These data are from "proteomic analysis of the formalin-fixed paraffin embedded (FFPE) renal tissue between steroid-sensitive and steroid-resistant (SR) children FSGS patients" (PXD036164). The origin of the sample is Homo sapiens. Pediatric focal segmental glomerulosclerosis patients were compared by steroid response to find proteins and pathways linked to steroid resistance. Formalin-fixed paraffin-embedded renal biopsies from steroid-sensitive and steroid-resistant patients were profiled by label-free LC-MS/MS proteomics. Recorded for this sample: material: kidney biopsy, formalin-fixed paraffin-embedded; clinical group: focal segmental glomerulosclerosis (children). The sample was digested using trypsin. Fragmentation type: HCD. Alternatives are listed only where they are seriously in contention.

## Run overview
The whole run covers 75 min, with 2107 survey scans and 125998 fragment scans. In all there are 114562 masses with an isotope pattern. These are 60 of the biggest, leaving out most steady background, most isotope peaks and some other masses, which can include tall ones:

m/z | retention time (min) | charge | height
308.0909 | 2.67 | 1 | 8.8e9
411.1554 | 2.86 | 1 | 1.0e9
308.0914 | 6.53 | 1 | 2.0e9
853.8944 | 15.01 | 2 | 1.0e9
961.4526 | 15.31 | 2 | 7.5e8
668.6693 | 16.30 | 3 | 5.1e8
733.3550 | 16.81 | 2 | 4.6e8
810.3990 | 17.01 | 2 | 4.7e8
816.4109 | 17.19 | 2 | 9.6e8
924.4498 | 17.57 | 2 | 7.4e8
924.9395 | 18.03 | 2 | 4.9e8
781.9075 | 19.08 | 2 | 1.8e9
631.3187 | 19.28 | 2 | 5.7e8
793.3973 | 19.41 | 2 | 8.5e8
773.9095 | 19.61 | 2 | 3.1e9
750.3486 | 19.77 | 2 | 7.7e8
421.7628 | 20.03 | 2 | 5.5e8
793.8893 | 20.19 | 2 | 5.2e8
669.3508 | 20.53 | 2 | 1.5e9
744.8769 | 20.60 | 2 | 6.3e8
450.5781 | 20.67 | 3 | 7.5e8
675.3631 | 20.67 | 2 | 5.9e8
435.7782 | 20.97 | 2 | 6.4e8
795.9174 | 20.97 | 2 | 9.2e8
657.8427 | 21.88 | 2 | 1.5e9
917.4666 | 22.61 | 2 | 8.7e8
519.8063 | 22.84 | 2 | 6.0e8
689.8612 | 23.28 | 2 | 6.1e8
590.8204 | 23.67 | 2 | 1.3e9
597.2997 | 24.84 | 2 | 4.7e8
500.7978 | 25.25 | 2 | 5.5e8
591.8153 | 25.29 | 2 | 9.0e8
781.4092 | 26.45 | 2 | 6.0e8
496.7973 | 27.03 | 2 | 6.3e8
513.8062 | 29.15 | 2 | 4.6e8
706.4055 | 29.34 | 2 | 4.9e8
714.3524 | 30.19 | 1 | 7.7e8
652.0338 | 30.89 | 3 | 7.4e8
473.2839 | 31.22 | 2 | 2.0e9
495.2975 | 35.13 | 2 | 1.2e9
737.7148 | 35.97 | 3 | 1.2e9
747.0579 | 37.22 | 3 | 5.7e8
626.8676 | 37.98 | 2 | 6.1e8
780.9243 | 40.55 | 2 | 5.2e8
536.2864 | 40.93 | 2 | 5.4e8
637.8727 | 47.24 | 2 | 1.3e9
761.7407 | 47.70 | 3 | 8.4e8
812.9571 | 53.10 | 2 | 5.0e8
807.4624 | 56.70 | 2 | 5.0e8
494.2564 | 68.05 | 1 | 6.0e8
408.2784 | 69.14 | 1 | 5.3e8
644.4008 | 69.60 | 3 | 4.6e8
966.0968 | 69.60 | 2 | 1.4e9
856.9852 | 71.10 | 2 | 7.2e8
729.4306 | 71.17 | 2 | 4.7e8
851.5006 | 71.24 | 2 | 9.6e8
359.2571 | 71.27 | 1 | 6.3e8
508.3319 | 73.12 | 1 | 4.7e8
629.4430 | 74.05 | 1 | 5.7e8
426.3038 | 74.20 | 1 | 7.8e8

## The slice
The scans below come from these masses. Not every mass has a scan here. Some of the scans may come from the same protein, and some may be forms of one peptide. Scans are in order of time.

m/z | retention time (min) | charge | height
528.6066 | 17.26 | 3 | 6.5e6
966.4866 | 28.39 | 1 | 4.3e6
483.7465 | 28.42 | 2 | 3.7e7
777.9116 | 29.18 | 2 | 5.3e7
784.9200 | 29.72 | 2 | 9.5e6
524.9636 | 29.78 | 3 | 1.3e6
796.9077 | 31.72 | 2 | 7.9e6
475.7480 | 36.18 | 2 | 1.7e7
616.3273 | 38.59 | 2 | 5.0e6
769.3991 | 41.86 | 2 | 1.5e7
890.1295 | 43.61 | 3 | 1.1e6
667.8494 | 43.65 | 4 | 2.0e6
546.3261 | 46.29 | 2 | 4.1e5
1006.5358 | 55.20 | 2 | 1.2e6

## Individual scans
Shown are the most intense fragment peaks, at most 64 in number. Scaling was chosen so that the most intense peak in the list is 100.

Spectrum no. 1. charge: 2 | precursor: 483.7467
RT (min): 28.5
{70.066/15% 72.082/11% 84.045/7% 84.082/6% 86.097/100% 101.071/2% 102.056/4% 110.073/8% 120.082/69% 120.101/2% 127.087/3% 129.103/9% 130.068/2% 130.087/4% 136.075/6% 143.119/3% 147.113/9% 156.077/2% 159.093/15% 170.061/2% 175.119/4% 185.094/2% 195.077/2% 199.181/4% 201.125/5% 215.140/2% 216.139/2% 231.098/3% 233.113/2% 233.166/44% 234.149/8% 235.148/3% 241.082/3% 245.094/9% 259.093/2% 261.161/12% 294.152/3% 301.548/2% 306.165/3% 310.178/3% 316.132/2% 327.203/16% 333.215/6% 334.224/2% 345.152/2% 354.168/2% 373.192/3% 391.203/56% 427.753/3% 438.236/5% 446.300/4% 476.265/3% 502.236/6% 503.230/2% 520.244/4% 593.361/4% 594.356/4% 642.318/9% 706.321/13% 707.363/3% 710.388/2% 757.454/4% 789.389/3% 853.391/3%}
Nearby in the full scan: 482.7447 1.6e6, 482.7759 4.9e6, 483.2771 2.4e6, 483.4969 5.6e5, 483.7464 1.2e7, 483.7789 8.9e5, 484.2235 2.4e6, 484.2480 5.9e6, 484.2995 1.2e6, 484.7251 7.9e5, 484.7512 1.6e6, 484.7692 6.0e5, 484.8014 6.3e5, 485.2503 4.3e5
Fragment ions:
  86.097 L/I immonium
  120.082 F immonium
  391.203 y3+
  233.166 a2+
  327.203 y3-CH4SO+
  70.066 P immonium
  159.093 W immonium
  706.321 y5+
  261.161 b2+
  147.113 y1+
  129.103 y1-H2O+
  84.045 E-H2O immonium
  502.236 y4-H2O+
  84.082 K-NH3 immonium
  520.244 y4+
  130.087 y1-NH3+
  102.056 E immonium
  294.152 y2+
  853.391 y6+
  373.192 y3-H2O+
  316.132 int(WE)
  345.152 y5-NH3++
First choice: LFWEPM[Oxidation]K
Probability correct: 99%
From: Glutathione peroxidase 3 (GPX3, P22352) (or a close relative)

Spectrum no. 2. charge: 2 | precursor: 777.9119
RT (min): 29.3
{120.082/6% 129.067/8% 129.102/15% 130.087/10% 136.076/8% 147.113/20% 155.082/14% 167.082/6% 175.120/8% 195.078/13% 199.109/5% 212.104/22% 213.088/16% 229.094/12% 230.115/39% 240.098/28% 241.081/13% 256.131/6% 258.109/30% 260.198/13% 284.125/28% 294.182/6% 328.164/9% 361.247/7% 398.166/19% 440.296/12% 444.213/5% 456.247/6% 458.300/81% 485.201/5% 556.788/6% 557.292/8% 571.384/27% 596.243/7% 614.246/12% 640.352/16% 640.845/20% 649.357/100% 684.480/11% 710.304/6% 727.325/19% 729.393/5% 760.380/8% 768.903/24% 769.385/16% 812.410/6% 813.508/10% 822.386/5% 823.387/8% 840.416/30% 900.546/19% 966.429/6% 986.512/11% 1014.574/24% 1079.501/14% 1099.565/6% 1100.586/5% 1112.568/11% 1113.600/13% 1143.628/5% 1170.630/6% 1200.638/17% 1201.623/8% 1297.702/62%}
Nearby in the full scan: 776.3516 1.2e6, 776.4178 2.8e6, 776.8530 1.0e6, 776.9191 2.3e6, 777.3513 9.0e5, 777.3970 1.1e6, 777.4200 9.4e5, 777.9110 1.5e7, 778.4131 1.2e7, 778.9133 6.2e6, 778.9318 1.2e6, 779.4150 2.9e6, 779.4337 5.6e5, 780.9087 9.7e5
Fragment ions:
  649.357 y12++
  458.300 y4+
  1297.702 y12+
  230.115 a2+
  258.109 b2+
  240.098 b2-H2O+
  284.125 int(EPG)
  571.384 y5+
  768.903 prec-H2O++
  1014.574 y9+
  147.113 y1+
  640.845 y12-NH3++
  398.166 int(PGEN)
  900.546 y8+
  1200.638 y11+
  640.352 y12-H2O++
  769.385 prec-NH3++
  129.102 y1-H2O+
  1079.501 b10-H2O+
  155.082 int(PG)
  260.198 y2+
  241.081 b2-NH3+
  614.246 int(PGENSE)
  130.087 y1-NH3+
  813.508 y7+
  361.247 y3+
  966.429 b9-H2O+
  485.201 int(PGENS)
  444.213 int(NSEI)
  199.109 int(PT)
  1143.628 y10+
First choice: QEPGENSEILPTLK
Probability correct: 99%
From: Glutathione peroxidase 3 (GPX3, P22352)

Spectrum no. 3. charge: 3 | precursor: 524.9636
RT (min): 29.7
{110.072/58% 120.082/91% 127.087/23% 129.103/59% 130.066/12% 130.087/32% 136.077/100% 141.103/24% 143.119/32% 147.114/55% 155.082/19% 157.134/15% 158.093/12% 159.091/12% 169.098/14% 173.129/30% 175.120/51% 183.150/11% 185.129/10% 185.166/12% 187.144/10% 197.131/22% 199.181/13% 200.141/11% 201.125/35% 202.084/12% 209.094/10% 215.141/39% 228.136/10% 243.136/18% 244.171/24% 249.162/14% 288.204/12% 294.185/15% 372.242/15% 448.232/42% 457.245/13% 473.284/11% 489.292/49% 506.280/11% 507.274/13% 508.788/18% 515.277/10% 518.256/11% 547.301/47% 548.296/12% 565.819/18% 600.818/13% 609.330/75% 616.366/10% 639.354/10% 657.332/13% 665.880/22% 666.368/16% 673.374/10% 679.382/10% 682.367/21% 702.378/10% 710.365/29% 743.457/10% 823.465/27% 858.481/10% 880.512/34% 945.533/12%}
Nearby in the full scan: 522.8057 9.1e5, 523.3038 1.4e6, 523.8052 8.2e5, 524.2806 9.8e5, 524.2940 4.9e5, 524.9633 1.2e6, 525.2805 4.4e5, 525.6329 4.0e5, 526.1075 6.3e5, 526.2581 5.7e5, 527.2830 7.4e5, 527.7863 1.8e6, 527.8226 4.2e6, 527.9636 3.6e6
Fragment ions:
  609.330 y11++
  175.120 y1+
  215.141 a2+
  665.880 y12++
  565.819 y10++
  508.788 y9++
  243.136 b2+
  372.242 y6++
  600.818 y11-NH3++
  945.533 y8+
  158.093 y1-NH3+
  288.204 y2+
First choice: ELISNASDALEK[Methyl]LR
Probability correct: 60%
Other possibilities: ELISNASDALE[Methyl]KLR, probability 25%
Positional isomers that this scan does not fully resolve.
From: Heat shock protein 75 kDa, mitochondrial (TRAP1, Q12931)

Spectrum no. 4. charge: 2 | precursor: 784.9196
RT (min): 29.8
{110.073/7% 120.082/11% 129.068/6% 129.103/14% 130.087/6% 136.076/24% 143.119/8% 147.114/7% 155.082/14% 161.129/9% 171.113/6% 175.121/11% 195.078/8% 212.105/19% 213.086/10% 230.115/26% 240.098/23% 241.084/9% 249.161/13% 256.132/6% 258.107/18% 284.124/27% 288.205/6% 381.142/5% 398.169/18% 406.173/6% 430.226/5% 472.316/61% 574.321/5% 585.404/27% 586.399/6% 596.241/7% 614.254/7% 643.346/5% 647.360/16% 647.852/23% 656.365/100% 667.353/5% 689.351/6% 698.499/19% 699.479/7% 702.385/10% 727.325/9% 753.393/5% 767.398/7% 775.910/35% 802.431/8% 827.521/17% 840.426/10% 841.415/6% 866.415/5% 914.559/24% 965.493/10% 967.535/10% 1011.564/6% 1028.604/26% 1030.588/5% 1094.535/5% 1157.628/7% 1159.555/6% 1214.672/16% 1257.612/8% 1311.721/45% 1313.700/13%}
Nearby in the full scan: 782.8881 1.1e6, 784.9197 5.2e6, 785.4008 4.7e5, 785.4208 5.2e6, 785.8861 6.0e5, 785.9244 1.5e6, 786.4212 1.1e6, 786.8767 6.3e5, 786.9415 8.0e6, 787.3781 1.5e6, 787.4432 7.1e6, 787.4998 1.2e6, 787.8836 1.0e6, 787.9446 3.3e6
Fragment ions: nothing assigned
First choice: no confident match

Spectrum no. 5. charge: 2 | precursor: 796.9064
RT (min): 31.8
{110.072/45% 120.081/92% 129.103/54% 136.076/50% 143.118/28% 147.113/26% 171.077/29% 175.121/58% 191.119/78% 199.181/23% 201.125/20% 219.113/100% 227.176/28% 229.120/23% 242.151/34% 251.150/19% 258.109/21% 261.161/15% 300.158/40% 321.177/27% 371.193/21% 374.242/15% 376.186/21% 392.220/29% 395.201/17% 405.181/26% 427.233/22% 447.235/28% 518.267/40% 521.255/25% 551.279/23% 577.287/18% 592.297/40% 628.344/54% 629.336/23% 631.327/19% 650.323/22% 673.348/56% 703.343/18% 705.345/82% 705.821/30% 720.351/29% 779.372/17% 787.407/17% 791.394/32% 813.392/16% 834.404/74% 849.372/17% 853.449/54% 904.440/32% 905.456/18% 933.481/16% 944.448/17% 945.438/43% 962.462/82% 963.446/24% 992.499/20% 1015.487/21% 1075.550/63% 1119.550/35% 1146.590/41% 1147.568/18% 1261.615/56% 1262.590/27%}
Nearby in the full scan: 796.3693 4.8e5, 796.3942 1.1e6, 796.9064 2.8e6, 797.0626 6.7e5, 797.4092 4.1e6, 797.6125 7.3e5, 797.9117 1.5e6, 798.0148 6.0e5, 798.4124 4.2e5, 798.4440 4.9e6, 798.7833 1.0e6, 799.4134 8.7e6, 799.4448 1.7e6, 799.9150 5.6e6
Fragment ions:
  219.113 b2+
  120.081 F immonium
  962.462 y9+
  191.119 a2+
  834.404 y8+
  1075.550 y10+
  1261.615 y12+
  129.103 y1-H2O+
  945.438 y9-NH3+
  1146.590 y11+
  518.267 b5+
  300.158 int(LDA)
  592.297 y6+
  720.351 y7+
  392.220 y4+
  447.235 b4+
  321.177 y3+
  147.113 y1+
  521.255 y5+
  427.233 int(ALQN)
  703.343 y7-NH3+
  944.448 y9-H2O+
First choice: AFLDALQNQAEASSK
Probability correct: 99%
From: Heat shock protein 75 kDa, mitochondrial (TRAP1, Q12931)

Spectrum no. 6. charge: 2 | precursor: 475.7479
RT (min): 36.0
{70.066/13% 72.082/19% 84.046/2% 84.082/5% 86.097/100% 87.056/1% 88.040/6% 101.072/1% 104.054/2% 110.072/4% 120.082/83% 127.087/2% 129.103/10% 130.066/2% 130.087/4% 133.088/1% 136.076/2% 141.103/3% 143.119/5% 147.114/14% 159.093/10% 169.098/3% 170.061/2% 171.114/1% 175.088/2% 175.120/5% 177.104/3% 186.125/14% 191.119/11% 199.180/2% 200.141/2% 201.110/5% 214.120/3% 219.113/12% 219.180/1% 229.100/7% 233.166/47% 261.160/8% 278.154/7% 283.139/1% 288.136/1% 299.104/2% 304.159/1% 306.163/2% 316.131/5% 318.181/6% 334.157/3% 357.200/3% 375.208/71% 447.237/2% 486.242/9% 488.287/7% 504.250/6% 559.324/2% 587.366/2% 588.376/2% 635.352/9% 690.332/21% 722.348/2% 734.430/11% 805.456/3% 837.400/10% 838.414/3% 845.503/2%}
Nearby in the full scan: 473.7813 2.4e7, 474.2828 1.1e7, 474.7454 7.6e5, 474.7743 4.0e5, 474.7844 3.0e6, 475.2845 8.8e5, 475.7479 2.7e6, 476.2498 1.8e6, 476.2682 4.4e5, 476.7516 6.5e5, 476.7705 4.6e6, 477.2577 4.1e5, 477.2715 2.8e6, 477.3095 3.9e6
Against scan 1, the neutral mass is about 16.00 Da lighter. Shared peaks include that scan's b2+ and y1+. Moved by the same mass: that scan's y2+ to 278.154, y3+ to 375.208, y4+ to 504.250, y5+ to 690.332, y6+ to 837.400.
Fragment ions:
  86.097 L/I immonium
  120.082 F immonium
  375.208 y3+
  233.166 a2+
  690.332 y5+
  147.114 y1+
  70.066 P immonium
  129.103 y1-H2O+
  159.093 W immonium
  837.400 y6+
  486.242 y4-H2O+
  261.160 b2+
  229.100 int(PM)
  278.154 y2+
  504.250 y4+
  84.082 K-NH3 immonium
  316.131 int(WE)
  130.087 y1-NH3+
  334.157 int(FW)
  306.163 int(FW-CO)
  84.046 E-H2O immonium
  447.237 b3+
  104.054 M immonium
  288.136 int(WE-CO)
First choice: LFWEPMK
Probability correct: 99%
From: Glutathione peroxidase 3 (GPX3, P22352) (or a close relative)

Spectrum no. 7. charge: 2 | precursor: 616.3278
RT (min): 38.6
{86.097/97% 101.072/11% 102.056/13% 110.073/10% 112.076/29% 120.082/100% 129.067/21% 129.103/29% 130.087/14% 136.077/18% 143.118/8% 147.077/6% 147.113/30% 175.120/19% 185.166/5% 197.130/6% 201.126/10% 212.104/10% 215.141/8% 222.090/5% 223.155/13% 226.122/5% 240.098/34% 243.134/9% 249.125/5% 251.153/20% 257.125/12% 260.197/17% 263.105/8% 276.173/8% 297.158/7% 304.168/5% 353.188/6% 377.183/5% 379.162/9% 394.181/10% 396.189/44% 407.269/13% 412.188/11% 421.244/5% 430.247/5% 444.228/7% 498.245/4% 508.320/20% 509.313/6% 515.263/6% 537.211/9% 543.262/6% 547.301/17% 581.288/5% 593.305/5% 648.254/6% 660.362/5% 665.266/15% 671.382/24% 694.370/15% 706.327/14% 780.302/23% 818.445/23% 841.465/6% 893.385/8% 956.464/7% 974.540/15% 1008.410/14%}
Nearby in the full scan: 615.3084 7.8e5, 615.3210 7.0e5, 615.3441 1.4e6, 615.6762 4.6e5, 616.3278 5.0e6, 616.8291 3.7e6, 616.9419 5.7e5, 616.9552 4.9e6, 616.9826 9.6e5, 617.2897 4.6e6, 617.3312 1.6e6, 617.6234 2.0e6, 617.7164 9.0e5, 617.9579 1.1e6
Fragment ions:
  120.082 F immonium
  86.097 L/I immonium
  396.189 b3-H2O+
  240.098 b2-H2O+
  147.113 y1+
  129.103 y1-H2O+
  671.382 y5+
  818.445 y6+
  508.320 y4+
  136.077 Y immonium
  260.197 y2+
  974.540 y7+
  130.087 y1-NH3+
  706.327 b5-H2O+
  407.269 y3+
  102.056 a1+
  412.188 int(FYT)
  101.072 Q immonium
  394.181 int(FYT-H2O)
  276.173 int(K[Formyl]F-CO)
  543.262 b8++
  249.125 int(TF)
  304.168 int(K[Formyl]F)
First choice: EQK[Formyl]FYTFLK
Probability correct: 90%
From: Glutathione peroxidase 3 (GPX3, P22352)

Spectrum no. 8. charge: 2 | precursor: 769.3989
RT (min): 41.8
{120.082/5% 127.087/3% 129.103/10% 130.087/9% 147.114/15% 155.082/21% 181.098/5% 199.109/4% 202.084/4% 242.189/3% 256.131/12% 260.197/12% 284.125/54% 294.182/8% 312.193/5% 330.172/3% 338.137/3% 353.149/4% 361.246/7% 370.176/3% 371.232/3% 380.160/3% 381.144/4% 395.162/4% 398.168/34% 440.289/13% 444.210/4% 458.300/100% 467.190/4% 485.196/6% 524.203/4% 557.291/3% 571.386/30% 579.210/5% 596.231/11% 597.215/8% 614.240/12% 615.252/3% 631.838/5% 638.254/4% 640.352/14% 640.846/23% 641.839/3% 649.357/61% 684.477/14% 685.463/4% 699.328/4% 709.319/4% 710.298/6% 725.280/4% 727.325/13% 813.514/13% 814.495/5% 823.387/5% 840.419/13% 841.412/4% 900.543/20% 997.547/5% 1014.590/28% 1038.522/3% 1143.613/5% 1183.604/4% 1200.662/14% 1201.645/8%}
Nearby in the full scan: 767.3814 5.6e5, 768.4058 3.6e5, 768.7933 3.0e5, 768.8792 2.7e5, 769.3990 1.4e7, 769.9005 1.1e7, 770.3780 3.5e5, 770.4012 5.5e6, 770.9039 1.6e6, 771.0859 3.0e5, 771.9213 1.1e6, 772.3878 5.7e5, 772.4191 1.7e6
Against scan 2, this peptide measures about 17.03 Da lighter. Shared peaks include scan 2's y3+, y4+, y5+, y7+, y8+, y9+, y11+ and y12++.
Fragment ions:
  458.300 y4+
  649.357 y12++
  284.125 int(EPG)
  398.168 int(PGEN)
  571.386 y5+
  1014.590 y9+
  640.846 y12-NH3++
  155.082 int(PG)
  900.543 y8+
  147.114 y1+
  1200.662 y11+
  684.477 y6+
  640.352 y12-H2O++
  440.289 y4-H2O+
  813.514 y7+
  260.197 y2+
  129.103 y1-H2O+
  130.087 y1-NH3+
  294.182 int(LPT-H2O)
  361.246 y3+
  312.193 int(LPT)
  181.098 int(PT-H2O)
  444.210 int(NSEI)
  395.162 b4+
  725.280 b7+
  638.254 b6+
  202.084 int(NS)
  199.109 int(PT)
  524.203 b5+
  242.189 y2-H2O+
  338.137 b3+
  127.087 int(PG-CO)
First choice: [Gln->pyro-Glu]-QEPGENSEILPTLK
Probability correct: 99%
From: Glutathione peroxidase 3 (GPX3, P22352)

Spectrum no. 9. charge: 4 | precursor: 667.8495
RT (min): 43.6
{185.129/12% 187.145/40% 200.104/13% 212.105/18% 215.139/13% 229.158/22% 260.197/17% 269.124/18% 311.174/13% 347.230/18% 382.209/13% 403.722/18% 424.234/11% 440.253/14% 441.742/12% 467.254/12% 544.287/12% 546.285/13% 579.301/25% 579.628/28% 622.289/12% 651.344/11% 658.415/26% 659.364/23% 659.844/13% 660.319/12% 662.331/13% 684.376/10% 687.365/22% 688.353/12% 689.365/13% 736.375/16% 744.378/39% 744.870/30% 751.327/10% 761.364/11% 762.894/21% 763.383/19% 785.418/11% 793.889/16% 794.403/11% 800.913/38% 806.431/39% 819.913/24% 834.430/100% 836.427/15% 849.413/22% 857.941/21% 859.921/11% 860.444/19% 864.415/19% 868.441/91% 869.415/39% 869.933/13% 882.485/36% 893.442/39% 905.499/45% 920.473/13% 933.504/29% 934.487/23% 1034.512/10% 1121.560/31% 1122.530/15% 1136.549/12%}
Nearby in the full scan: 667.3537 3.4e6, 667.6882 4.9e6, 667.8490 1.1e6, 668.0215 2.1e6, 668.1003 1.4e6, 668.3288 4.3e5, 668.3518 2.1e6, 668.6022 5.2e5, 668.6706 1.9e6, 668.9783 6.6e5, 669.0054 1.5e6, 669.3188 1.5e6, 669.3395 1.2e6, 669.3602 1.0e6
Fragment ions:
  834.430 b8+
  868.441 y15++
  905.499 a9+
  806.431 a8+
  933.504 b9+
  579.301 y15+++
  819.913 y14++
  659.364 a7+
  687.365 b7+
  762.894 y13++
  860.444 y8+
  269.124 int(PGGG)
  212.105 int(PGG)
  546.285 y5+
  689.365 y12++
  311.174 int(VPN)
  1136.549 y10+
  467.254 b9++
  859.921 y15-NH3++
First choice: YVRPGGGFVPNFQLFEK[Methyl]GDVNGEK
Probability correct: 25%
Other possibilities: YVRPGGGFVPNFQLFEKGD[Methyl]VNGEK, probability 5%
Positional isomers that this scan does not fully resolve.
From: Glutathione peroxidase 3 (GPX3, P22352), if the peptide is right

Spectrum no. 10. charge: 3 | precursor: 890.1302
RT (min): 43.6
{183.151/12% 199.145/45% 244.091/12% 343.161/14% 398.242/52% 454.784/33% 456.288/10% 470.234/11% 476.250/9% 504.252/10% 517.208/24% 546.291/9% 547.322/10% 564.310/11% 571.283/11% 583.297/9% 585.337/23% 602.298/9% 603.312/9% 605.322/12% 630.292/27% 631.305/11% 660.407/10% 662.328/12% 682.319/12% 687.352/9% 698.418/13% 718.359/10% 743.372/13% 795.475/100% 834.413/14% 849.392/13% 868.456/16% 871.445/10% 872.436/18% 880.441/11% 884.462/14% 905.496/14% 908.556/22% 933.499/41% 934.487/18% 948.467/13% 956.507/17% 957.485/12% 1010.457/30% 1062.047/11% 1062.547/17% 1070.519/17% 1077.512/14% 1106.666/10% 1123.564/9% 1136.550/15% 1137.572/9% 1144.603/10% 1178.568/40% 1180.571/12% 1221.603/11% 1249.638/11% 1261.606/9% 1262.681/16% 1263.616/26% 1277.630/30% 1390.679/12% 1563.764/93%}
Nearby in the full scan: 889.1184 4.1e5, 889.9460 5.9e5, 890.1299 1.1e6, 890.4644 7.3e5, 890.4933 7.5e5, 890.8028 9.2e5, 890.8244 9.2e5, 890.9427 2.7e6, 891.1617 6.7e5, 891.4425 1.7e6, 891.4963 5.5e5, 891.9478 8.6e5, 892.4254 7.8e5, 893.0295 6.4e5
Fragment ions:
  933.499 b9+
  1062.547 b19++ isotope
  1136.550 y10+
  834.413 b8+
  905.496 a9+
  884.462 prec-NH3+++
  1062.047 b19++
  1249.638 y11+
  1144.603 b11+
  546.291 y5+
  1261.606 b23++
  687.352 b7+
First choice: YVRPGGGFVPNFQLFEK[Methyl]GDVNGEK
Probability correct: 25%
Other possibilities: YVRPGGGFVPNFQLFE[Methyl]KGDVNGEK, probability 10%; YVRPGGGFVPNFQLFEKGD[Methyl]VNGEK, probability 5%
Positional isomers that this scan does not fully resolve.
From: Glutathione peroxidase 3 (GPX3, P22352), if the peptide is right

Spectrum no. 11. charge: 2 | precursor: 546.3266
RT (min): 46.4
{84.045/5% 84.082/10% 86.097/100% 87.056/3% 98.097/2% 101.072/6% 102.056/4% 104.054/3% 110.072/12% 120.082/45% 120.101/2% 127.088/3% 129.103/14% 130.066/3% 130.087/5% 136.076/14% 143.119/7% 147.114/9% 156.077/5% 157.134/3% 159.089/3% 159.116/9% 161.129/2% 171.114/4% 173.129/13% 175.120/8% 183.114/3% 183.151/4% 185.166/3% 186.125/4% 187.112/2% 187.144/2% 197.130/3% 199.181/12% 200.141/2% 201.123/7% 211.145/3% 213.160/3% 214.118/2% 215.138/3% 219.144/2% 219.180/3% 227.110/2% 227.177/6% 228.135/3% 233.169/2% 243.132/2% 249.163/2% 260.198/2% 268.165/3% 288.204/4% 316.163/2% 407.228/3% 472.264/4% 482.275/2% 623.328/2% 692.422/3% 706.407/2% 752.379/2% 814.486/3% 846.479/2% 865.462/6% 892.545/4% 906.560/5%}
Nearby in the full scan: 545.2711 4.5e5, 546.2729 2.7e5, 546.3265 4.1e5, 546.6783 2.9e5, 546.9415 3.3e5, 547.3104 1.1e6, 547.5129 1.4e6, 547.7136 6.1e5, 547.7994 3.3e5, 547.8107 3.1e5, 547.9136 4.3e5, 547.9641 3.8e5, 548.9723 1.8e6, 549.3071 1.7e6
Fragment ions:
  86.097 L/I immonium
  120.082 F immonium
  129.103 y1-H2O+
  199.181 a2+
  84.082 K-NH3 immonium
  147.114 y1+
  227.177 b2+
  865.462 y7+
  84.045 E-H2O immonium
  130.087 y1-NH3+
  102.056 E immonium
  197.130 int(TL-H2O)
  215.138 int(TL)
  260.198 y2+
  187.144 int(TL-CO)
  243.132 int(IE)
  752.379 y6+
  623.328 y5+
First choice: ILIEFDTLK
Probability correct: 98%
From: Protein mono-ADP-ribosyltransferase PARP14 (PARP14, Q460N5)

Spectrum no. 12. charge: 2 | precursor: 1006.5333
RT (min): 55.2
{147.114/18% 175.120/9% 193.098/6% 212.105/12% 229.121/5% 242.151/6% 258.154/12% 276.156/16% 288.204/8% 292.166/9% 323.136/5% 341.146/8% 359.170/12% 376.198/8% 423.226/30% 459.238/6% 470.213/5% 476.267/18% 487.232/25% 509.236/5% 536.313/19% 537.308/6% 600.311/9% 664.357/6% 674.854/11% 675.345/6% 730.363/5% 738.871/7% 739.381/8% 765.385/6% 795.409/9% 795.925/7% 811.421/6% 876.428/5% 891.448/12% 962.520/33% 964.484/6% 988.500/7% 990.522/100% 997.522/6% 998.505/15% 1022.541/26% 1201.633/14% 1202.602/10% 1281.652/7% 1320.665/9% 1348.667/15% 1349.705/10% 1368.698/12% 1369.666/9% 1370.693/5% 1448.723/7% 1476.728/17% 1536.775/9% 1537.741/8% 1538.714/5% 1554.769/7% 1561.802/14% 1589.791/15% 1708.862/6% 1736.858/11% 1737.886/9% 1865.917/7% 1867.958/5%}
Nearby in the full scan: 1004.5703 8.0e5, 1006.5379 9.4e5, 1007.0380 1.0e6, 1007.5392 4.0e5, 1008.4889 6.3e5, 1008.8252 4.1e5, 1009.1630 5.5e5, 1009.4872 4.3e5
Fragment ions:
  990.522 b9+
  962.520 a9+
  423.226 y3+
  1022.541 y8+
  487.232 int(PNFQ)
  536.313 y4+
  476.267 b3+
  147.114 y1+
  1476.728 b13+
  276.156 y2+
  1589.791 b14+
  1348.667 b12+
  1201.633 b11+
  359.170 int(PNF)
  891.448 b8+
  212.105 int(PN)
  1736.858 b15+
  674.854 b12++
  600.311 int(PNFQL)
  795.409 b14++
  1536.775 y14+
  292.166 a2+
  738.871 b13++
  1865.917 b16+
  664.357 y5+
  193.098 a1+
  811.421 y6+
  242.151 int(QL)
  997.522 prec-H2O++
  459.238 b3-NH3+
  730.363 b13-NH3++
First choice: [Carbamidomethyl]-YVRPGGGFVPNFQLFEK
Probability correct: 65%
From: Glutathione peroxidase 3 (GPX3, P22352), if the peptide is right

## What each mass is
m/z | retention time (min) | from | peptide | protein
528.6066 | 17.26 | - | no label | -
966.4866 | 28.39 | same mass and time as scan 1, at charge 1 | LFWEPM[Oxidation]K | GPX3 (or a close relative)
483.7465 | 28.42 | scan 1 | LFWEPM[Oxidation]K | GPX3 (or a close relative)
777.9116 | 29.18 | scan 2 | QEPGENSEILPTLK | GPX3
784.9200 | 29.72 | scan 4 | no label | -
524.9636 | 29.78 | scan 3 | ELISNASDALEK[Methyl]LR (site uncertain) | TRAP1
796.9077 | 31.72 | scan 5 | AFLDALQNQAEASSK | TRAP1
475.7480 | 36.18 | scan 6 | LFWEPMK | GPX3 (or a close relative)
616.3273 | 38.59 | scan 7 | EQK[Formyl]FYTFLK | GPX3
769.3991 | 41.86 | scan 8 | [Gln->pyro-Glu]-QEPGENSEILPTLK | GPX3
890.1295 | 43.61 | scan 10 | YVRPGGGFVPNFQLFEK[Methyl]GDVNGEK (only a guess) | GPX3, if the peptide is right
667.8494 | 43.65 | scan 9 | YVRPGGGFVPNFQLFEK[Methyl]GDVNGEK (only a guess) | GPX3, if the peptide is right
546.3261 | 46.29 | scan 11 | ILIEFDTLK | PARP14
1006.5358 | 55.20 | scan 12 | [Carbamidomethyl]-YVRPGGGFVPNFQLFEK (uncertain) | GPX3, if the peptide is right

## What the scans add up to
- Scans 1, 2, 6, 7 and 8: 3 peptides of Glutathione peroxidase 3 (GPX3, P22352). These scans cover residues 107-120, 145-153 and 169-175 of its 226 residues. 1 of the peptides could also come from a close relative. Scans 9, 10 and 12 may belong here too.
- Scans 3 and 5: 2 peptides of Heat shock protein 75 kDa, mitochondrial (TRAP1, Q12931). These scans cover residues 115-128 and 182-196 of its 704 residues.